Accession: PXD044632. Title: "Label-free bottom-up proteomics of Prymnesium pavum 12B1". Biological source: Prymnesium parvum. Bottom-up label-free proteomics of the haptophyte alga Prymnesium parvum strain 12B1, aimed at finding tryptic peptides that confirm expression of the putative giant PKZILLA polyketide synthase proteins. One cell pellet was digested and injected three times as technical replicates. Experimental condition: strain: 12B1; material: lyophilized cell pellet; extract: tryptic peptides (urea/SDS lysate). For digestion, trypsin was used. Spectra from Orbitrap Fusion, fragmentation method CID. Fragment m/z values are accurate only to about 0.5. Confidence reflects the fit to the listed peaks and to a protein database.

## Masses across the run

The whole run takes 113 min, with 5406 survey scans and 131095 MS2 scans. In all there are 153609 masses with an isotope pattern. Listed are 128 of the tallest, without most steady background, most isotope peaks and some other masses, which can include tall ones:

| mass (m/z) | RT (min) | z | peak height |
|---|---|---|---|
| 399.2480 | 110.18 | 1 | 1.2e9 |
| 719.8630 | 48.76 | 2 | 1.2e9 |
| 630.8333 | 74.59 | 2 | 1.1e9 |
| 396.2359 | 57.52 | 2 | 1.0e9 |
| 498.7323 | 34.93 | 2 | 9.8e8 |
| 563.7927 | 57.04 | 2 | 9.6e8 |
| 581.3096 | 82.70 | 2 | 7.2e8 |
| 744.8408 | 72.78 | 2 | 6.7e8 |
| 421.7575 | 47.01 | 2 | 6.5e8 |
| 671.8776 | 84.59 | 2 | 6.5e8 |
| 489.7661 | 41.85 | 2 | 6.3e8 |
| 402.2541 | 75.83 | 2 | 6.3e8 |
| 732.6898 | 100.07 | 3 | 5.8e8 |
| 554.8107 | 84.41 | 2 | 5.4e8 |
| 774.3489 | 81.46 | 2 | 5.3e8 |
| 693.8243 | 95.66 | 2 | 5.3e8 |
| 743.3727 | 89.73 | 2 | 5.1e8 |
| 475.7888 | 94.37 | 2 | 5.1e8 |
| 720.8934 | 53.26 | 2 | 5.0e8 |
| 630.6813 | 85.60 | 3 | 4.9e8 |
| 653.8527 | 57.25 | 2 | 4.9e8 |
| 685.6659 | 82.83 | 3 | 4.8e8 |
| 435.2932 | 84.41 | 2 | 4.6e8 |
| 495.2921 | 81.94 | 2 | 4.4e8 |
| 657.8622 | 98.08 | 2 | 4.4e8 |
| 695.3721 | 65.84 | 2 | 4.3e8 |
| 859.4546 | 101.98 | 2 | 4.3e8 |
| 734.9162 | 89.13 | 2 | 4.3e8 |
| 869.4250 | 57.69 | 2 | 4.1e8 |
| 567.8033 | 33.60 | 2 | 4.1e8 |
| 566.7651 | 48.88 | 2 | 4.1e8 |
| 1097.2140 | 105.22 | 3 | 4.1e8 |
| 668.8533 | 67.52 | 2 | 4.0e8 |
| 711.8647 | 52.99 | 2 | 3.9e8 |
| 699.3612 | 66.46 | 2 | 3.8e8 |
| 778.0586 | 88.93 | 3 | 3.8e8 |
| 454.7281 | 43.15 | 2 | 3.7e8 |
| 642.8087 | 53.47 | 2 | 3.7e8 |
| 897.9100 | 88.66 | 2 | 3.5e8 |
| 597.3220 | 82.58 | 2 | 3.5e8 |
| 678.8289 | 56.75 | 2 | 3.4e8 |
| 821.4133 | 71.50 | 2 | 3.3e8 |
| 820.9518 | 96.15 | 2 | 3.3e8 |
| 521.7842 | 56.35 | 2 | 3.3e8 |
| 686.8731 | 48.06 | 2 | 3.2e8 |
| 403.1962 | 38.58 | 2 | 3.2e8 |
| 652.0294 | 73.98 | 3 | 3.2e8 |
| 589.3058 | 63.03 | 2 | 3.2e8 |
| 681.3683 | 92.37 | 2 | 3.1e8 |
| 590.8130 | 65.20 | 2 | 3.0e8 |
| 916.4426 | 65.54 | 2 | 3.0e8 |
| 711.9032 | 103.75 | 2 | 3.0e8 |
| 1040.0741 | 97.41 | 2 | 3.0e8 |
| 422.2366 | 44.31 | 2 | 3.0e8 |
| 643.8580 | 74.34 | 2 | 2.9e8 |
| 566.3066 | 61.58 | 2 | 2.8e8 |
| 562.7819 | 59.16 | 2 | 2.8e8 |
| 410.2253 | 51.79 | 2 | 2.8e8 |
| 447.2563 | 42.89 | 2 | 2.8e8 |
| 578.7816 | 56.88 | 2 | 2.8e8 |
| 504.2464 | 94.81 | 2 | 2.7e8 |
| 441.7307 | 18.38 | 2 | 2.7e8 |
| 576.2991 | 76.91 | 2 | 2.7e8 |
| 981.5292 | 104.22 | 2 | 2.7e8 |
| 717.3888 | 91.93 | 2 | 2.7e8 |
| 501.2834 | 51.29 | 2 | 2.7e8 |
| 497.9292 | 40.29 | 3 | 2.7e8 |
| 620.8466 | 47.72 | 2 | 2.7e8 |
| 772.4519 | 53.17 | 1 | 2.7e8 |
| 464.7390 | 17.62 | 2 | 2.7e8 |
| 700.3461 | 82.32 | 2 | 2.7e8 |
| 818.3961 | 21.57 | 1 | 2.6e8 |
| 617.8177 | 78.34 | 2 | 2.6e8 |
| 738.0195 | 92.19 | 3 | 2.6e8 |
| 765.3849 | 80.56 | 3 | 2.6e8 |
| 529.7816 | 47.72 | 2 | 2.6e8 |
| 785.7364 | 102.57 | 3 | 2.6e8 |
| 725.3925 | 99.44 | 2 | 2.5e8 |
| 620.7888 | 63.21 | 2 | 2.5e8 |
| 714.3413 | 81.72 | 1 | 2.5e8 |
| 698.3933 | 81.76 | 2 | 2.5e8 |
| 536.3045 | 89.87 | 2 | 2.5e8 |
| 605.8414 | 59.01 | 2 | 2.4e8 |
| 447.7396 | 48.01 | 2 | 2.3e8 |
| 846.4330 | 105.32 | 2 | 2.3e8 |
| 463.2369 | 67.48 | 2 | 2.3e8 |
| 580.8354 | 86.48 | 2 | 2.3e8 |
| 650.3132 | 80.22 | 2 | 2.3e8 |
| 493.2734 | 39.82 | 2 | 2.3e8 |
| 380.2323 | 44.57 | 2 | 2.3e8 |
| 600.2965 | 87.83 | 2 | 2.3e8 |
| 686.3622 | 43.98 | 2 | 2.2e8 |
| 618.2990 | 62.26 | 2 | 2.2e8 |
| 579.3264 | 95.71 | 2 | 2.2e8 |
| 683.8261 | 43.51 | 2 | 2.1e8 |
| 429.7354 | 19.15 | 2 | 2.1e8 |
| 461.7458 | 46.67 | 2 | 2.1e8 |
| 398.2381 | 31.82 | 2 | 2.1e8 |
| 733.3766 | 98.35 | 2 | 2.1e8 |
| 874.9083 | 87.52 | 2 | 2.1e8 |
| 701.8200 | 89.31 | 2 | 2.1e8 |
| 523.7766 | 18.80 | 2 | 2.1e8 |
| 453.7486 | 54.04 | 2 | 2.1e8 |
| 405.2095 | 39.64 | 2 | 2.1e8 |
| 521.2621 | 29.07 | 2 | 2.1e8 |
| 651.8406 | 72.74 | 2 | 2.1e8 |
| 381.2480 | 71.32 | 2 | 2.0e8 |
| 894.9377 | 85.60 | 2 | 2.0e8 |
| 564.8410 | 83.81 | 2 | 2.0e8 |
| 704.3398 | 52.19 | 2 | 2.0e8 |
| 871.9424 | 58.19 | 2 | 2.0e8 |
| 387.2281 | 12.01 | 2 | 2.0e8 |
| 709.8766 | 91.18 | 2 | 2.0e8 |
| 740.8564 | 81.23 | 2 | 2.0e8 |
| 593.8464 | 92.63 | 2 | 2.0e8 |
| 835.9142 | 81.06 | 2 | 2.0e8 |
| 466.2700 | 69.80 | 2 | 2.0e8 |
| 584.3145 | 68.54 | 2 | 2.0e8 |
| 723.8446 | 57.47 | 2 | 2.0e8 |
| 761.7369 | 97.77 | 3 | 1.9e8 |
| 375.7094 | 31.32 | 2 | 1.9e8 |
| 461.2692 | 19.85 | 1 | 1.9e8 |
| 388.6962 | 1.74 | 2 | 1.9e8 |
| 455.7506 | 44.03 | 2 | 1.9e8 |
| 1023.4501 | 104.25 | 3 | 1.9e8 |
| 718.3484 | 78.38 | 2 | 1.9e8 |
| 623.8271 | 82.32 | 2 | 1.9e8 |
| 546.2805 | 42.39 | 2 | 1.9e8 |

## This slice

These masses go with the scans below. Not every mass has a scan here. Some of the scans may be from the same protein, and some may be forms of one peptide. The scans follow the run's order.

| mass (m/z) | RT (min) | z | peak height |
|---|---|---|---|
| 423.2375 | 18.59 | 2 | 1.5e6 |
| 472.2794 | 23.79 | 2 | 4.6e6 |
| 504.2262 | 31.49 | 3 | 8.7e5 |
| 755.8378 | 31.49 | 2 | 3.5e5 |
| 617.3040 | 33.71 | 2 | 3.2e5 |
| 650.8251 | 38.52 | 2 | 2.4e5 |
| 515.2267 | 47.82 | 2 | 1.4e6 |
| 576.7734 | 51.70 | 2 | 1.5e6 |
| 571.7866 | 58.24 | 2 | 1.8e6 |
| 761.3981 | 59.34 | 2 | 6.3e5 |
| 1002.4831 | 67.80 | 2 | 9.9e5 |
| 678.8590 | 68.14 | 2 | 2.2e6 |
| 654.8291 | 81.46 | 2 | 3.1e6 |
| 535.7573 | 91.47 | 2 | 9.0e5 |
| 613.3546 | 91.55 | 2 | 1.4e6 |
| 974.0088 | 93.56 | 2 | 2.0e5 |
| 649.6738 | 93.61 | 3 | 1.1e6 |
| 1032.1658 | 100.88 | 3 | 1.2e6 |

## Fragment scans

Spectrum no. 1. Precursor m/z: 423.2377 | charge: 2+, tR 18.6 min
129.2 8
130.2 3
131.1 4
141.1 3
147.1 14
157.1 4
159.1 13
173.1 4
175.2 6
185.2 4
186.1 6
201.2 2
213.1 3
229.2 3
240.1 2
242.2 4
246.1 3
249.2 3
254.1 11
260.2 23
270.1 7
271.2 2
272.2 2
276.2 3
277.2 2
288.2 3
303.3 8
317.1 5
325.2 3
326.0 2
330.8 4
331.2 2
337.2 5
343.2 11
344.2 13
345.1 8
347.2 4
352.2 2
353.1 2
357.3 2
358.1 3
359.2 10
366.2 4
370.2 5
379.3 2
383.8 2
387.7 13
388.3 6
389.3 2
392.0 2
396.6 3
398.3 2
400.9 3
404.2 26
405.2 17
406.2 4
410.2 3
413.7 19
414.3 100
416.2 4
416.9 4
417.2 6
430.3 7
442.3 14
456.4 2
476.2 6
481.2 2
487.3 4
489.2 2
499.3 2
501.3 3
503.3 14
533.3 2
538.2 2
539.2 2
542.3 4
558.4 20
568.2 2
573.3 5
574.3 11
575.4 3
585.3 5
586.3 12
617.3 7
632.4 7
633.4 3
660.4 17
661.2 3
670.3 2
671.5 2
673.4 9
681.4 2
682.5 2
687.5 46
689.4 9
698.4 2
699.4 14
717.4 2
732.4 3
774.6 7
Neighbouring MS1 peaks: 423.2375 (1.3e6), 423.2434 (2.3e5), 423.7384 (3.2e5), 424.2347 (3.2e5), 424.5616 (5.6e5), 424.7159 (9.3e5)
Ions assigned:
| m/z | ion |
|---|---|
| 147.1 | y1+ |
| 260.2 | y2+ |
| 359.2 | y3+ |
| 430.3 | y4+ |
| 558.4 | y5+ |
| 687.5 | y6+ |
| 344.2 | y6++ |
| 387.7 | y7++ |
| 159.1 | b2+ |
| 288.2 | b3+ |
| 416.2 | b4+ |
| 487.3 | b5+ |
| 586.3 | b6+ |
| 699.4 | b7+ |
| 129.2 | y1-H2O+ |
| 242.2 | y2-H2O+ |
| 141.1 | b2-H2O+ |
| 270.1 | b3-H2O+ |
| 681.4 | b7-H2O+ |
| 131.1 | a2+ |
| 414.3 | precursor-H2O++ |
Interpretation: ASEQAVLK
How sure: confident

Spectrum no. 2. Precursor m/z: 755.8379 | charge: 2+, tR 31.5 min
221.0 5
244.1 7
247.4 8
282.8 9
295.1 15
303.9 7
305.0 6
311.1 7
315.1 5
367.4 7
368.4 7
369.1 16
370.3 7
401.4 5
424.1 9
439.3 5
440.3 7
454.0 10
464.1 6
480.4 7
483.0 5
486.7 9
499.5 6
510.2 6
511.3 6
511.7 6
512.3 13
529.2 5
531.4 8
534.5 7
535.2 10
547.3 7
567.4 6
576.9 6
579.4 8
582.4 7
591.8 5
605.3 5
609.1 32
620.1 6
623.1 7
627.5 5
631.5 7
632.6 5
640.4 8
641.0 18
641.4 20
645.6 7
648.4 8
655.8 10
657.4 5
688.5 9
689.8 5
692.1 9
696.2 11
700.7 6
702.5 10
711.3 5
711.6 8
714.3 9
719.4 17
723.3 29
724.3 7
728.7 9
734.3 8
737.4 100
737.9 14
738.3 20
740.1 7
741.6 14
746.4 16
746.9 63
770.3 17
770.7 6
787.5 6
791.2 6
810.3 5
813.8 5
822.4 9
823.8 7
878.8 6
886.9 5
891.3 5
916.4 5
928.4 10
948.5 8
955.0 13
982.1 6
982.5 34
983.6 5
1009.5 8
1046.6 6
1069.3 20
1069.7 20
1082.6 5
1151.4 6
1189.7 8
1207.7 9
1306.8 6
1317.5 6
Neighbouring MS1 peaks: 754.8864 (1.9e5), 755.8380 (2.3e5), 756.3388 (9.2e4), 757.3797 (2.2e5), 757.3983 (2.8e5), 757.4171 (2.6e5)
Ions assigned:
| m/z | ion |
|---|---|
| 512.3 | y4+ |
| 641.4 | y5+ |
| 982.5 | y8+ |
| 1069.7 | y9+ |
| 535.2 | y9++ |
| 655.8 | y12++ |
| 529.2 | b6+ |
| 1207.7 | b12+ |
| 311.1 | b4-H2O+ |
| 511.3 | b6-H2O+ |
| 737.4 | b8-H2O+ |
| 1189.7 | b12-H2O+ |
| 244.1 | a3+ |
| 746.9 | precursor-H2O++ |
| 983.6 | y8+ isotope |
Interpretation: EAAGLSPEDEAHER
How sure: fairly confident

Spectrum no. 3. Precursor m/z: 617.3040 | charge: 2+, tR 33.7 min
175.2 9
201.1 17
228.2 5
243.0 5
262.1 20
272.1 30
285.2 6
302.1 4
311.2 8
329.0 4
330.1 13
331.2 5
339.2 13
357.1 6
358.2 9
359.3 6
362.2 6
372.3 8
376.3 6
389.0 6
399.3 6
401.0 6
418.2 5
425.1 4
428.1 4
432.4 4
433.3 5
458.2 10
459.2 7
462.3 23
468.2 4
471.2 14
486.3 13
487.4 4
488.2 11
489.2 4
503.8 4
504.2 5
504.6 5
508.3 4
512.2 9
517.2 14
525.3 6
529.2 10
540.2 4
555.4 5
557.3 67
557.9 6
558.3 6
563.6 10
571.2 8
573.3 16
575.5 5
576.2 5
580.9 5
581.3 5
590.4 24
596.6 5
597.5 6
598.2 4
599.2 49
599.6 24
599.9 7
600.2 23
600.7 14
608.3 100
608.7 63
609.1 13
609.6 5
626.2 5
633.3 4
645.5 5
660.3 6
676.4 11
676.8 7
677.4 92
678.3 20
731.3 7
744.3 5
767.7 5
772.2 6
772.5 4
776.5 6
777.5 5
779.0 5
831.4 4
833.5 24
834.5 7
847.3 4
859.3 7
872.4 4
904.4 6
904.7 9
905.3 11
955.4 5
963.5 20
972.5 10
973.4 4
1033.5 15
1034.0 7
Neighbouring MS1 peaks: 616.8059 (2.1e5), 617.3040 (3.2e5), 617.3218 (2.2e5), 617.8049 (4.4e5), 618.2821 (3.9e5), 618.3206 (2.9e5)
Ions assigned:
| m/z | ion |
|---|---|
| 175.2 | y1+ |
| 262.1 | y2+ |
| 462.3 | y4+ |
| 590.4 | y5+ |
| 677.4 | y6+ |
| 339.2 | y6++ |
| 776.5 | y7+ |
| 833.5 | y8+ |
| 904.4 | y9+ |
| 1033.5 | y10+ |
| 201.1 | b2+ |
| 330.1 | b3+ |
| 458.2 | b5+ |
| 557.3 | b6+ |
| 859.3 | b9+ |
| 972.5 | b10+ |
| 358.2 | y3-NH3+ |
| 573.3 | y5-NH3+ |
| 660.3 | y6-NH3+ |
| 955.4 | b10-NH3+ |
| 302.1 | a3+ |
| 529.2 | a6+ |
| 831.4 | a9+ |
| 608.3 | precursor-H2O++ |
| 678.3 | y6+ isotope |
| 834.5 | y8+ isotope |
| 973.4 | b10+ isotope |
Interpretation: AEEAGVSQSLSR
How sure: confident

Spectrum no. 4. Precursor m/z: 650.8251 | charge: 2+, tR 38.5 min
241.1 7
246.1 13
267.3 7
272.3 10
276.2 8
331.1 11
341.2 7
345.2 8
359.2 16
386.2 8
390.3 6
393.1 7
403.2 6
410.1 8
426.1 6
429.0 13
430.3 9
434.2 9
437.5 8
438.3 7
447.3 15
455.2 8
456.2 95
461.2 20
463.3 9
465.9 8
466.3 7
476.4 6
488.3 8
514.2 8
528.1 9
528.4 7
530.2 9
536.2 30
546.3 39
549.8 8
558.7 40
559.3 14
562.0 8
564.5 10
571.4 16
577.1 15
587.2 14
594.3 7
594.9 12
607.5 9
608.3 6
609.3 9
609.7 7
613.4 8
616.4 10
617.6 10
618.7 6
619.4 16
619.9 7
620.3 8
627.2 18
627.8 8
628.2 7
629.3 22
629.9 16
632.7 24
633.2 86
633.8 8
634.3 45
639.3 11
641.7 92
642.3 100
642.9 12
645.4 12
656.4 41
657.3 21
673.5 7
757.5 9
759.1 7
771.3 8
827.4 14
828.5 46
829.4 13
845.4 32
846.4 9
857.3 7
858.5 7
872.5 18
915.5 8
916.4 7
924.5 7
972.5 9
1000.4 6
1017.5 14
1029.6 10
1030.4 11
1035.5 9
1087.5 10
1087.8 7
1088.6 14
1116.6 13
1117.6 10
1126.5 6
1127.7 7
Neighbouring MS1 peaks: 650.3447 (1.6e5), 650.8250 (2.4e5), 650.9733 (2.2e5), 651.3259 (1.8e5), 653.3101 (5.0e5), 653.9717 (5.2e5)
Ions assigned:
| m/z | ion |
|---|---|
| 246.1 | y2+ |
| 359.2 | y3+ |
| 488.3 | y4+ |
| 559.3 | y5+ |
| 656.4 | y6+ |
| 771.3 | y7+ |
| 828.5 | y8+ |
| 915.5 | y9+ |
| 972.5 | y10+ |
| 1029.6 | y11+ |
| 1116.6 | y12+ |
| 558.7 | y12++ |
| 594.3 | y13++ |
| 272.3 | b3+ |
| 530.2 | b7+ |
| 645.4 | b8+ |
| 1126.5 | b13+ |
| 639.3 | y6-NH3+ |
| 455.2 | b6-H2O+ |
| 627.2 | b8-H2O+ |
| 924.5 | b11-H2O+ |
| 642.3 | precursor-H2O++ |
| 657.3 | y6+ isotope |
| 829.4 | y8+ isotope |
| 1117.6 | y12+ isotope |
Interpretation: IASGGSGDPAEIAR
How sure: confident

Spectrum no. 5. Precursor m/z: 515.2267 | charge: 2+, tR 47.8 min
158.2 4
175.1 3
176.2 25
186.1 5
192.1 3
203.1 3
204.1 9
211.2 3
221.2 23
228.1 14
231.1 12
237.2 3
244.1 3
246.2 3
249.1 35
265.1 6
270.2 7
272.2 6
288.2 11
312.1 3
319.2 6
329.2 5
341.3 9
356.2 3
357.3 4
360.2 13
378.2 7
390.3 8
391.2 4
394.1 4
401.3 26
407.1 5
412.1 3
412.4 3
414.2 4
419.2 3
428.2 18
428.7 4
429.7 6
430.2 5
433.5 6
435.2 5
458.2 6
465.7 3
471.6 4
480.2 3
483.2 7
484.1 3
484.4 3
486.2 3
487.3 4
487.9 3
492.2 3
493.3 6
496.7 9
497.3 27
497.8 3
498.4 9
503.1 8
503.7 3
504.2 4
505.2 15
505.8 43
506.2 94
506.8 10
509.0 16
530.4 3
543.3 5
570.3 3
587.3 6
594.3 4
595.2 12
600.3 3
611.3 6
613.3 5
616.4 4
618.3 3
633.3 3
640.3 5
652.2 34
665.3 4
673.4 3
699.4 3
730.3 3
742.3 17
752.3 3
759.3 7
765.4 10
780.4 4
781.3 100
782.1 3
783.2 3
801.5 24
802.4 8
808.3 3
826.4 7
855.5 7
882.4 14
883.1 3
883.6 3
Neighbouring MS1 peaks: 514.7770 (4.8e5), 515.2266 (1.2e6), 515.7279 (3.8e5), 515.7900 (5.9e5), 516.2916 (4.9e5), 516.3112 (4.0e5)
Ions assigned:
| m/z | ion |
|---|---|
| 204.1 | y2+ |
| 319.2 | y3+ |
| 390.3 | y4+ |
| 505.2 | y5+ |
| 652.2 | y6+ |
| 781.3 | y7+ |
| 882.4 | y8+ |
| 249.1 | b2+ |
| 378.2 | b3+ |
| 640.3 | b5+ |
| 186.1 | y2-H2O+ |
| 231.1 | b2-H2O+ |
| 360.2 | b3-H2O+ |
| 808.3 | b7-H2O+ |
| 221.2 | a2+ |
| 497.3 | a4+ |
| 506.2 | precursor-H2O++ |
Interpretation: FTEFDADGK
How sure: confident

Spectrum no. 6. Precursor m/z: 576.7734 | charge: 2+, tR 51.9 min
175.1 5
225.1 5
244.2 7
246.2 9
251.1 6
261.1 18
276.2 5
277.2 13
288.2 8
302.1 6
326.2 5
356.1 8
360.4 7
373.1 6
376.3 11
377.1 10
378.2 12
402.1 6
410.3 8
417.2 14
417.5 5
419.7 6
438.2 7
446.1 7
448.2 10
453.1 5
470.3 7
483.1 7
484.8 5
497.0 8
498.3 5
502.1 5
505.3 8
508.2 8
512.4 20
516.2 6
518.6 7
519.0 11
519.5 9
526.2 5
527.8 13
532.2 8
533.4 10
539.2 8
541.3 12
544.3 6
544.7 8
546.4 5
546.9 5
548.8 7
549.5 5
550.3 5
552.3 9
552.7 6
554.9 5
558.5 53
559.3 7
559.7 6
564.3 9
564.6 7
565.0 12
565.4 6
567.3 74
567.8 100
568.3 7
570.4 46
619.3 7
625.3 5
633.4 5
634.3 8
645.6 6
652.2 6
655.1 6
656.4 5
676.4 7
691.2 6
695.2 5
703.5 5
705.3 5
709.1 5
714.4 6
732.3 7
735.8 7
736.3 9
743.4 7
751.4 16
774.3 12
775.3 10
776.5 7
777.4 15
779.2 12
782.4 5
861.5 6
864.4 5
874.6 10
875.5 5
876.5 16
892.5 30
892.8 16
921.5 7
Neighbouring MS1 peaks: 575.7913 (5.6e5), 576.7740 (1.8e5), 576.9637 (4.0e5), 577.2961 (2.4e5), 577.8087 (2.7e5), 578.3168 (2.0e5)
Ions assigned:
| m/z | ion |
|---|---|
| 175.1 | y1+ |
| 246.2 | y2+ |
| 360.4 | y3+ |
| 417.2 | y4+ |
| 676.4 | y6+ |
| 777.4 | y7+ |
| 892.5 | y8+ |
| 261.1 | b2+ |
| 376.3 | b3+ |
| 736.3 | b6+ |
| 619.3 | b5-H2O+ |
| 567.8 | precursor-H2O++ |
Interpretation: FLDTC(+57.02)VGNAR
How sure: confident

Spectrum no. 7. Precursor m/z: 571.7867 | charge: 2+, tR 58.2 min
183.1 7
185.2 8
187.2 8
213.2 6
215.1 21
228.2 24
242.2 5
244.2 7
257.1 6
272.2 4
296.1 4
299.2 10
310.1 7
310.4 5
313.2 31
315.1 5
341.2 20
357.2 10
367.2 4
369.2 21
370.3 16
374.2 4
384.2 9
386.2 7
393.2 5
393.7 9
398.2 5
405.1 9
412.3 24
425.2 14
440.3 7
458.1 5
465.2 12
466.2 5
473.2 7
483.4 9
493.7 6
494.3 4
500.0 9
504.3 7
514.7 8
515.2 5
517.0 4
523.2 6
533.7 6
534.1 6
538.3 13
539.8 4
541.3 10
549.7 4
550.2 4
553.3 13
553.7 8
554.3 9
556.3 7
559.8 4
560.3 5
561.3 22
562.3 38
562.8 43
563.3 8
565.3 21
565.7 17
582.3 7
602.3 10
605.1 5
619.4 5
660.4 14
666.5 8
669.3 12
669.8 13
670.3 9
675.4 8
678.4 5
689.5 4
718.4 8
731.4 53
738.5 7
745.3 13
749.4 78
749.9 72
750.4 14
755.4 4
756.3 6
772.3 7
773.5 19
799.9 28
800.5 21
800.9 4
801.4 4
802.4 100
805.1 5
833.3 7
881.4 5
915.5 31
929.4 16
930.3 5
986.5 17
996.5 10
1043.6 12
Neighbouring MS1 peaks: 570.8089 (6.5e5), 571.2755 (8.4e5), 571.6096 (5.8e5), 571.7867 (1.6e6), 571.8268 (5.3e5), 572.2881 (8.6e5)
Ions assigned:
| m/z | ion |
|---|---|
| 602.3 | y4+ |
| 731.4 | y5+ |
| 802.4 | y6+ |
| 915.5 | y7+ |
| 986.5 | y8+ |
| 1043.6 | y9+ |
| 228.2 | b3+ |
| 341.2 | b4+ |
| 412.3 | b5+ |
| 541.3 | b6+ |
| 996.5 | b9+ |
| 523.2 | b6-H2O+ |
| 313.2 | a4+ |
| 562.8 | precursor-H2O++ |
Interpretation: VGALAEEYYK
How sure: confident

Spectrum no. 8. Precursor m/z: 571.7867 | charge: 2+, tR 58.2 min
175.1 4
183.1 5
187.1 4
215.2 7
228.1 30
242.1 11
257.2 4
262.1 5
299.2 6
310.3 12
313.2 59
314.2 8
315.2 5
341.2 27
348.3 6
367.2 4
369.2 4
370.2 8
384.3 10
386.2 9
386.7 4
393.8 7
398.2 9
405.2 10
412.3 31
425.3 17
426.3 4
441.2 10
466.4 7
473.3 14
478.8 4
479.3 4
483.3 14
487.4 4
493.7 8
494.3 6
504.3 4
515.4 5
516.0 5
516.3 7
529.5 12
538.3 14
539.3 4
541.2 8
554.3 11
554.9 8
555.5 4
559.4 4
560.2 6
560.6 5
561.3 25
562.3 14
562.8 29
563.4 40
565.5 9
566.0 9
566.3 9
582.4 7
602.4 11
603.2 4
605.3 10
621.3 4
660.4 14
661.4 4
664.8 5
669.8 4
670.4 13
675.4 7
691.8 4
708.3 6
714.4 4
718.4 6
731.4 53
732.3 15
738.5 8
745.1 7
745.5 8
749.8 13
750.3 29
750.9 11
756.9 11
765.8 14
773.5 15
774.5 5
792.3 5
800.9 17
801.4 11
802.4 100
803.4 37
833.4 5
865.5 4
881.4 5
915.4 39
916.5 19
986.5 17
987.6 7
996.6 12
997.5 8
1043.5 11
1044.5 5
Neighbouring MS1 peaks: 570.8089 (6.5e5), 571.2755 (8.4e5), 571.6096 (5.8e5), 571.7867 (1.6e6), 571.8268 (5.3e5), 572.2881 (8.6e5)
The same precursor as scan 7 and at about the same time. Shared peaks include scan 7's b5+, b9+, y4+, y5+, y6+, y7+, y8+ and y9+.
Ions assigned:
| m/z | ion |
|---|---|
| 310.3 | y2+ |
| 473.3 | y3+ |
| 602.4 | y4+ |
| 731.4 | y5+ |
| 802.4 | y6+ |
| 915.4 | y7+ |
| 986.5 | y8+ |
| 493.7 | y8++ |
| 1043.5 | y9+ |
| 228.1 | b3+ |
| 341.2 | b4+ |
| 412.3 | b5+ |
| 670.4 | b7+ |
| 833.4 | b8+ |
| 996.6 | b9+ |
| 313.2 | a4+ |
| 384.3 | a5+ |
| 562.8 | precursor-H2O++ |
| 603.2 | y4+ isotope |
| 732.3 | y5+ isotope |
| 803.4 | y6+ isotope |
| 916.5 | y7+ isotope |
| 987.6 | y8+ isotope |
| 997.5 | b9+ isotope |
| 1044.5 | y9+ isotope |
Interpretation: VGALAEEYYK
How sure: confident

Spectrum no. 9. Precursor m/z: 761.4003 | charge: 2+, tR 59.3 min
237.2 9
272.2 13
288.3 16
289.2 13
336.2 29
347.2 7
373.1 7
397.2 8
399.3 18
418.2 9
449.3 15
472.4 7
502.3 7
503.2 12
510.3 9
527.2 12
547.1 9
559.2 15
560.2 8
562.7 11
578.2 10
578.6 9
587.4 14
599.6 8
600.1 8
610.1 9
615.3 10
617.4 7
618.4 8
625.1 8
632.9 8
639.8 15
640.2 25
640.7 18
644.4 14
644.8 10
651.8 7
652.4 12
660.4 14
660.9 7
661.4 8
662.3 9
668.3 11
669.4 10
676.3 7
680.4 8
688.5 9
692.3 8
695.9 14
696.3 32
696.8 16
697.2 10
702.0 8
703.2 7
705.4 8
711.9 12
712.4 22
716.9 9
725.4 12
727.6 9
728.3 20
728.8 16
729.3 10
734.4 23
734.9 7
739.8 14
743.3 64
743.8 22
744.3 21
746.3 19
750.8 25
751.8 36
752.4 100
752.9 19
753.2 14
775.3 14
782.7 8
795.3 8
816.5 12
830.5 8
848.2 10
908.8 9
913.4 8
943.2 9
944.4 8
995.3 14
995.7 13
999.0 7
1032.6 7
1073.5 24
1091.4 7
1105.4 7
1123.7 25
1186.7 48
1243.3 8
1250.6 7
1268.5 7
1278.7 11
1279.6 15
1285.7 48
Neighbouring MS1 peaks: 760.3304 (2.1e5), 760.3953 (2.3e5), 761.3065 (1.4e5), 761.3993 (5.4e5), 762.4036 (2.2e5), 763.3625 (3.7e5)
Ions assigned:
| m/z | ion |
|---|---|
| 587.4 | y5+ |
| 830.5 | y7+ |
| 1073.5 | y9+ |
| 1186.7 | y10+ |
| 1285.7 | y11+ |
| 711.9 | y12++ |
| 237.2 | b2+ |
| 336.2 | b3+ |
| 449.3 | b4+ |
| 578.2 | b5+ |
| 692.3 | b6+ |
| 399.3 | y3-H2O+ |
| 752.4 | precursor-H2O++ |
Interpretation: VHVLENNEGLLER
How sure: confident

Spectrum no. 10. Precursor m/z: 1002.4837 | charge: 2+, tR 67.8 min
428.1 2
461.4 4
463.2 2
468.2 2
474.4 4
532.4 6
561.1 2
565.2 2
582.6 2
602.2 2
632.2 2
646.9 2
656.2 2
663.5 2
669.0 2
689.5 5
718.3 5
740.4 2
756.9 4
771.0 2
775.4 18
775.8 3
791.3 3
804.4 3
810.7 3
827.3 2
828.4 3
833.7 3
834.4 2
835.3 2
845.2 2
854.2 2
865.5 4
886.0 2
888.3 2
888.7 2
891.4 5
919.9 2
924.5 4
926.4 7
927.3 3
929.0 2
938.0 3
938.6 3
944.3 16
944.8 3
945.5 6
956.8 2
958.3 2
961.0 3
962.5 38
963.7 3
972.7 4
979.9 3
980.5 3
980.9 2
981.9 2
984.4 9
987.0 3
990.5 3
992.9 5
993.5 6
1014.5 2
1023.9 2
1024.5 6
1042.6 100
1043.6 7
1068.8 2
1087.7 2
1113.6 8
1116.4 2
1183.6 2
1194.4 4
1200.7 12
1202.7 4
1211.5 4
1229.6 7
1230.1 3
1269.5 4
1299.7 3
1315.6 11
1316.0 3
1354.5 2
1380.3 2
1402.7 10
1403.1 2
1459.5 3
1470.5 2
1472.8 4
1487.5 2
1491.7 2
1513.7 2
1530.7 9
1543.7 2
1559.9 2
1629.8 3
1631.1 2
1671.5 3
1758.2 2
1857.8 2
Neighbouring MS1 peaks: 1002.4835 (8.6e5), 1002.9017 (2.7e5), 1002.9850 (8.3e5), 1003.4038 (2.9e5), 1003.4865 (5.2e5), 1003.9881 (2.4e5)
Ions assigned:
| m/z | ion |
|---|---|
| 461.4 | y4+ |
| 532.4 | y5+ |
| 718.3 | y7+ |
| 775.4 | y8+ |
| 1042.6 | y11+ |
| 1113.6 | y12+ |
| 1200.7 | y13+ |
| 1315.6 | y14+ |
| 1402.7 | y15+ |
| 1530.7 | y16+ |
| 1629.8 | y17+ |
| 924.5 | y19++ |
| 474.4 | b5+ |
| 602.2 | b6+ |
| 804.4 | b8+ |
| 891.4 | b9+ |
| 962.5 | b10+ |
| 1229.6 | b13+ |
| 1472.8 | b16+ |
| 1543.7 | b17+ |
| 1024.5 | y11-H2O+ |
| 944.3 | b10-H2O+ |
| 1211.5 | b13-H2O+ |
| 1269.5 | b14-NH3+ |
| 993.5 | precursor-H2O++ |
| 963.7 | b10+ isotope |
| 1043.6 | y11+ isotope |
Interpretation: GVSMVQSDSAPGLGGEASQVK
How sure: confident

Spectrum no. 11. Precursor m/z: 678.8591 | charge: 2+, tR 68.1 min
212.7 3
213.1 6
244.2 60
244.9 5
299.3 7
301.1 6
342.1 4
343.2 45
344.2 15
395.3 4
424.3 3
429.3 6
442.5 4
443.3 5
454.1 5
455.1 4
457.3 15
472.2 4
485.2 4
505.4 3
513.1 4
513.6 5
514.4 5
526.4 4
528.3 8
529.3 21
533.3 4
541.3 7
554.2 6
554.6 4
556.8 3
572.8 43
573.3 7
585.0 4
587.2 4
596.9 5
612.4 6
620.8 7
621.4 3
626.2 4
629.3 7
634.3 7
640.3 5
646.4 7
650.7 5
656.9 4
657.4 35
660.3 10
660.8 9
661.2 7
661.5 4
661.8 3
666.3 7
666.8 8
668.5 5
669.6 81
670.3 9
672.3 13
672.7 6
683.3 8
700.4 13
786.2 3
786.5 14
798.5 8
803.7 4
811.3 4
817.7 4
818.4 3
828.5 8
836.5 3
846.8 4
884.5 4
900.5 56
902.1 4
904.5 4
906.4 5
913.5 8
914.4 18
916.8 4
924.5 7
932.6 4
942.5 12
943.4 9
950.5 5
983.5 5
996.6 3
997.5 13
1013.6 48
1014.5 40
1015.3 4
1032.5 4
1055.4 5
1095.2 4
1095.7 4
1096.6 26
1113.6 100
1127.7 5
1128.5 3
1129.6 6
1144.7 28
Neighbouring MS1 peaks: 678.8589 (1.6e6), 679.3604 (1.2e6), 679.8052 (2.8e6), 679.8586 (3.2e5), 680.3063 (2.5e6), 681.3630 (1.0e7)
Ions assigned:
| m/z | ion |
|---|---|
| 244.2 | y2+ |
| 343.2 | y3+ |
| 529.3 | y5+ |
| 657.4 | y6+ |
| 786.5 | y7+ |
| 900.5 | y8+ |
| 1013.6 | y9+ |
| 1144.7 | y10+ |
| 572.8 | y10++ |
| 213.1 | b2+ |
| 344.2 | b3+ |
| 457.3 | b4+ |
| 700.4 | b6+ |
| 828.5 | b7+ |
| 1113.6 | b10+ |
| 554.2 | b5-NH3+ |
| 683.3 | b6-NH3+ |
| 997.5 | b9-NH3+ |
| 1096.6 | b10-NH3+ |
| 429.3 | a4+ |
| 669.6 | precursor-H2O++ |
Interpretation: VLMLNEQGEVPK
How sure: confident

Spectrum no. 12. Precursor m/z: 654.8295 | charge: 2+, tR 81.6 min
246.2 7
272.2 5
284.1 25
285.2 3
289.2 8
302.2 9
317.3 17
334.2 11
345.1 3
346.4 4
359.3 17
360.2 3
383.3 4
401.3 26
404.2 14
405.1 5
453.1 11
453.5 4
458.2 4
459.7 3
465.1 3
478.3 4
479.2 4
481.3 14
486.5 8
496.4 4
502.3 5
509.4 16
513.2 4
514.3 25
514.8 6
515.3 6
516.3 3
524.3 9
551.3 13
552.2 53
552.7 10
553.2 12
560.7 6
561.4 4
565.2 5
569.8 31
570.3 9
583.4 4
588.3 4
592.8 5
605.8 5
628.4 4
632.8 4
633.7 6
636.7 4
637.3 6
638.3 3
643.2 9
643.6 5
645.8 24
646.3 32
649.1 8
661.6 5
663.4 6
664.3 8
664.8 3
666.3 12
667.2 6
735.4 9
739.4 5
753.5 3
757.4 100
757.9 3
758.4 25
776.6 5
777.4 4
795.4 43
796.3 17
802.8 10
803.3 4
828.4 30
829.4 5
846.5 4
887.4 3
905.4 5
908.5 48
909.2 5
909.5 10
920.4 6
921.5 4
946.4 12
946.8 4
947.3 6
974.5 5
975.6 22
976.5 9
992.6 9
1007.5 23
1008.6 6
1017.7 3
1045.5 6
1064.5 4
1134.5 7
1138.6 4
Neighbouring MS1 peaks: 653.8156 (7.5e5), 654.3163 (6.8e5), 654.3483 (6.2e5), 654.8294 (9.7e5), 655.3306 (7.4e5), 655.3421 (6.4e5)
Ions assigned:
| m/z | ion |
|---|---|
| 246.2 | y2+ |
| 757.4 | y7+ |
| 828.4 | y8+ |
| 975.6 | y9+ |
| 1138.6 | y10+ |
| 569.8 | y10++ |
| 334.2 | b3+ |
| 481.3 | b4+ |
| 552.2 | b5+ |
| 1134.5 | b11+ |
| 739.4 | y7-H2O+ |
| 1045.5 | b10-H2O+ |
| 524.3 | a5+ |
| 646.3 | precursor-H2O++ |
| 829.4 | y8+ isotope |
| 976.5 | y9+ isotope |
Interpretation: AVYFAPLDGEAR
How sure: confident

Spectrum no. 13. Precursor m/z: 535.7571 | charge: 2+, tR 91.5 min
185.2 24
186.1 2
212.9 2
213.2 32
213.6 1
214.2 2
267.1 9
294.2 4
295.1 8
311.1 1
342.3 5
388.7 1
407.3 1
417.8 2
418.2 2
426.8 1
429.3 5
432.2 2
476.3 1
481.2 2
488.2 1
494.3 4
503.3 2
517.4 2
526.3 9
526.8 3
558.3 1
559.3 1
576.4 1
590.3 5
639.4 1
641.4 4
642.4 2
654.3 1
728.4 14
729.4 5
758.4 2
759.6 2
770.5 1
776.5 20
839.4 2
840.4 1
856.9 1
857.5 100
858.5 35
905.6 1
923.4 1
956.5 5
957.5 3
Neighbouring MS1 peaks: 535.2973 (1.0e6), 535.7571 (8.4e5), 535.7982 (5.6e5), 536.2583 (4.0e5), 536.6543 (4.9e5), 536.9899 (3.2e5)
Ions assigned:
| m/z | ion |
|---|---|
| 432.2 | y4+ |
| 503.3 | y5+ |
| 590.3 | y6+ |
| 776.5 | y7+ |
| 295.1 | b2+ |
| 481.2 | b3+ |
| 267.1 | a2+ |
| 526.8 | precursor-H2O++ |
Interpretation: FFWSAPGMK
How sure: fairly confident

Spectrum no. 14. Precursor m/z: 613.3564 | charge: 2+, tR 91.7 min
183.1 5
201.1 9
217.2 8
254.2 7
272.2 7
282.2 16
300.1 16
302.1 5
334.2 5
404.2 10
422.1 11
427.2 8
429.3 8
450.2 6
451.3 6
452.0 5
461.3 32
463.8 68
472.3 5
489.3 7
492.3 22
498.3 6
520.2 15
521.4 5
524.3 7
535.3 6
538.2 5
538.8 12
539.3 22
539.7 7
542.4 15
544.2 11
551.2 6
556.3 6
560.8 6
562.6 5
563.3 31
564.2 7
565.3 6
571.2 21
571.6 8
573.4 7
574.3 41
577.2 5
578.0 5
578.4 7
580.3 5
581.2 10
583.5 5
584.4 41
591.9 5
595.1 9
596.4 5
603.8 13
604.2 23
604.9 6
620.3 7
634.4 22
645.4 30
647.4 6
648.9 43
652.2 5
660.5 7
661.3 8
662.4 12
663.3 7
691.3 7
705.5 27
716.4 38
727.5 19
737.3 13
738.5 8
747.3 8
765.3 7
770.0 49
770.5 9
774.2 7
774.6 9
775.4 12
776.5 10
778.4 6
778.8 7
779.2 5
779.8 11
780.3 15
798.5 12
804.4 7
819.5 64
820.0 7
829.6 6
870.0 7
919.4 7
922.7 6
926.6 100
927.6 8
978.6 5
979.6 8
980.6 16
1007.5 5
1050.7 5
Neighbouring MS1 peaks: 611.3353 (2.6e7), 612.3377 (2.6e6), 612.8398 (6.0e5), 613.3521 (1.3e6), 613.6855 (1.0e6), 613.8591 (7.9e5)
Ions assigned:
| m/z | ion |
|---|---|
| 404.2 | y4+ |
| 461.3 | y5+ |
| 574.3 | y6+ |
| 645.4 | y7+ |
| 716.4 | y8+ |
| 829.6 | y9+ |
| 926.6 | y10+ |
| 463.8 | y10++ |
| 520.2 | y11++ |
| 300.1 | b3+ |
| 581.2 | b6+ |
| 217.2 | y2-NH3+ |
| 556.3 | y6-H2O+ |
| 282.2 | b3-H2O+ |
| 492.3 | b5-H2O+ |
| 563.3 | b6-H2O+ |
| 634.4 | b7-H2O+ |
| 272.2 | a3+ |
| 604.2 | precursor-H2O++ |
| 564.2 | b6-H2O+ isotope |
| 927.6 | y10+ isotope |
Interpretation: EGLPLAALGAVSK
How sure: confident

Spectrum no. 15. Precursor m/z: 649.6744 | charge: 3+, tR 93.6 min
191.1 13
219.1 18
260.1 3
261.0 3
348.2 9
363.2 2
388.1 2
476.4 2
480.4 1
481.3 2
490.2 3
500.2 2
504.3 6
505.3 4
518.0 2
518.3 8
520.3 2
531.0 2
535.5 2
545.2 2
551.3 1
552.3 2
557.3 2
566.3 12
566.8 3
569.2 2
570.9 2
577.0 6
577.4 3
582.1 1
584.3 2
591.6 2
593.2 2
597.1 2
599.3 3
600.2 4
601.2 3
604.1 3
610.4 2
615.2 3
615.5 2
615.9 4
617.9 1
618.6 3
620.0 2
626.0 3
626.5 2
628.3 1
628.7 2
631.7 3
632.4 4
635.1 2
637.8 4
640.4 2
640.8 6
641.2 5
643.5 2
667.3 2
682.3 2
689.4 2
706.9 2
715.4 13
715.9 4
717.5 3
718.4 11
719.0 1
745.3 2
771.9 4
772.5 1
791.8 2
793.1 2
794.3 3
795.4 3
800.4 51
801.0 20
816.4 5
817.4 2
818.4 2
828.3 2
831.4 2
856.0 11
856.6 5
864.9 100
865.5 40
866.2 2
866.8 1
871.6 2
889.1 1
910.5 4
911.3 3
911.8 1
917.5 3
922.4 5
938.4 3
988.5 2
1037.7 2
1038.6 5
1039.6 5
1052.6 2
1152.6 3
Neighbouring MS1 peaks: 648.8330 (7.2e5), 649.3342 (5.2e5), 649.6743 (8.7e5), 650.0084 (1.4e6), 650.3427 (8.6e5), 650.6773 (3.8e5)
Ions assigned:
| m/z | ion |
|---|---|
| 363.2 | y3+ |
| 718.4 | y6+ |
| 831.4 | y7+ |
| 566.3 | y10++ |
| 715.4 | y13++ |
| 771.9 | y14++ |
| 800.4 | y15++ |
| 864.9 | y16++ |
| 219.1 | b2+ |
| 348.2 | b3+ |
| 518.3 | b5+ |
| 717.5 | b7+ |
| 816.4 | b8+ |
| 988.5 | b10+ |
| 615.5 | b12++ |
| 793.1 | b15++ |
| 856.0 | y16-H2O++ |
| 191.1 | a2+ |
| 817.4 | b8+ isotope |
Interpretation: AFEGLQAVGDKLNQLSEK
How sure: confident

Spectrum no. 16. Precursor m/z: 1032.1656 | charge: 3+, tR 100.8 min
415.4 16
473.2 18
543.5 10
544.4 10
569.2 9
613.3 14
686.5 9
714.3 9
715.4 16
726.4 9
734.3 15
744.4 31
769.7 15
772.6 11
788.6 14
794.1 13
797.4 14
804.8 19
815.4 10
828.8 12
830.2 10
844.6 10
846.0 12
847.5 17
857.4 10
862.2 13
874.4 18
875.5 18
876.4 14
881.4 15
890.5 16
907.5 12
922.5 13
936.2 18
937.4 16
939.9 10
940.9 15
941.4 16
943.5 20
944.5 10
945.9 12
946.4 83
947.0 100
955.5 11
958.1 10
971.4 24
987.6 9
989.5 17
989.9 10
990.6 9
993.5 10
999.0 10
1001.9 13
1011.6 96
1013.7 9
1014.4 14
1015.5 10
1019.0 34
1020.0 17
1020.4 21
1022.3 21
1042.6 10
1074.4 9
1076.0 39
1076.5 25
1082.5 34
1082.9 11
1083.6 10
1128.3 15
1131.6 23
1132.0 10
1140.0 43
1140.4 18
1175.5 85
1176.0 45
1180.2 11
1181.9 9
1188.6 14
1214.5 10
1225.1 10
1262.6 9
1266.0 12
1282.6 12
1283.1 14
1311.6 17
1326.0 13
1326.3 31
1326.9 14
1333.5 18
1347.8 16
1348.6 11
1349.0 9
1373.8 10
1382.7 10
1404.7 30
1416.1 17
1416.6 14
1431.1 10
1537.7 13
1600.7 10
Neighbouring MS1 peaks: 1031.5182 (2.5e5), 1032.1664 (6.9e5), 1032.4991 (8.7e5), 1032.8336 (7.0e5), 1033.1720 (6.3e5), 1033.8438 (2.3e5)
Ions assigned:
| m/z | ion |
|---|---|
| 940.9 | y16++ |
| 1019.0 | y18++ |
| 1076.0 | y19++ |
| 1140.0 | y20++ |
| 1175.5 | y21++ |
| 1225.1 | y22++ |
| 1282.6 | y23++ |
| 1326.3 | y24++ |
| 1382.7 | y25++ |
| 744.4 | b7+ |
| 815.4 | b8+ |
| 943.5 | b9+ |
| 797.4 | b8-H2O+ |
| 726.4 | b7-H2O+ or y12++ |
| 944.5 | b9+ isotope |
Interpretation: LTDLSDVAQNGVQTISSVQGDKMELC(+57.02)ER selected as M+1
How sure: confident

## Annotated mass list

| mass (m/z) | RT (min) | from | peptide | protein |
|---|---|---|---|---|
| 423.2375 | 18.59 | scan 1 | ASEQAVLK | SecA DEAD-like N-terminal domain-containing protein (A0AB34J9Q0) |
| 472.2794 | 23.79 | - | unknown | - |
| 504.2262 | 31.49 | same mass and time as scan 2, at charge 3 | EAAGLSPEDEAHER | SecA DEAD-like N-terminal domain-containing protein (A0AB34J9Q0) |
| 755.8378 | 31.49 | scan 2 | EAAGLSPEDEAHER | SecA DEAD-like N-terminal domain-containing protein (A0AB34J9Q0) |
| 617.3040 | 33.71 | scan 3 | AEEAGVSQSLSR | SecA DEAD-like N-terminal domain-containing protein (A0AB34J9Q0) |
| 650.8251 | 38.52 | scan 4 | IASGGSGDPAEIAR | a variant or close relative of SecA DEAD-like N-terminal domain-containing protein (A0AB34J9Q0) |
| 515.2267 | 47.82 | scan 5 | FTEFDADGK | SecA DEAD-like N-terminal domain-containing protein (A0AB34J9Q0) |
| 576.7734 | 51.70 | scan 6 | FLDTC(+57.02)VGNAR | SecA DEAD-like N-terminal domain-containing protein (A0AB34J9Q0) |
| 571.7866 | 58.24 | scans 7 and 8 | VGALAEEYYK | SecA DEAD-like N-terminal domain-containing protein (A0AB34J9Q0) |
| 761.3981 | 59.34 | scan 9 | VHVLENNEGLLER | SecA DEAD-like N-terminal domain-containing protein (A0AB34J9Q0) |
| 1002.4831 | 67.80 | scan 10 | GVSMVQSDSAPGLGGEASQVK | SecA DEAD-like N-terminal domain-containing protein (A0AB34J9Q0) |
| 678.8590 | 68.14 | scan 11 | VLMLNEQGEVPK | SecA DEAD-like N-terminal domain-containing protein (A0AB34J9Q0) |
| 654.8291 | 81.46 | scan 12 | AVYFAPLDGEAR | SecA DEAD-like N-terminal domain-containing protein (A0AB34J9Q0) |
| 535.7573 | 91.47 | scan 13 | FFWSAPGMK | SecA DEAD-like N-terminal domain-containing protein (A0AB34J9Q0) |
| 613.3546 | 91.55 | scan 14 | EGLPLAALGAVSK | SecA DEAD-like N-terminal domain-containing protein (A0AB34J9Q0) |
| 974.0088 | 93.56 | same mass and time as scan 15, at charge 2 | AFEGLQAVGDKLNQLSEK | SecA DEAD-like N-terminal domain-containing protein (A0AB34J9Q0) |
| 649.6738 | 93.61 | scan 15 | AFEGLQAVGDKLNQLSEK | SecA DEAD-like N-terminal domain-containing protein (A0AB34J9Q0) |
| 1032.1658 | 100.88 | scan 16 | LTDLSDVAQNGVQTISSVQGDKMELC(+57.02)ER selected as M+1 | SecA DEAD-like N-terminal domain-containing protein (A0AB34J9Q0) |

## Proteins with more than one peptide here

- Scans 1, 2, 3, 4, 5, 6, 7, 8, 9, 10, 11, 12, 13, 14, 15 and 16: 15 peptides of SecA DEAD-like N-terminal domain-containing protein (AB1Y20_003044, A0AB34J9Q0) or of its close relatives.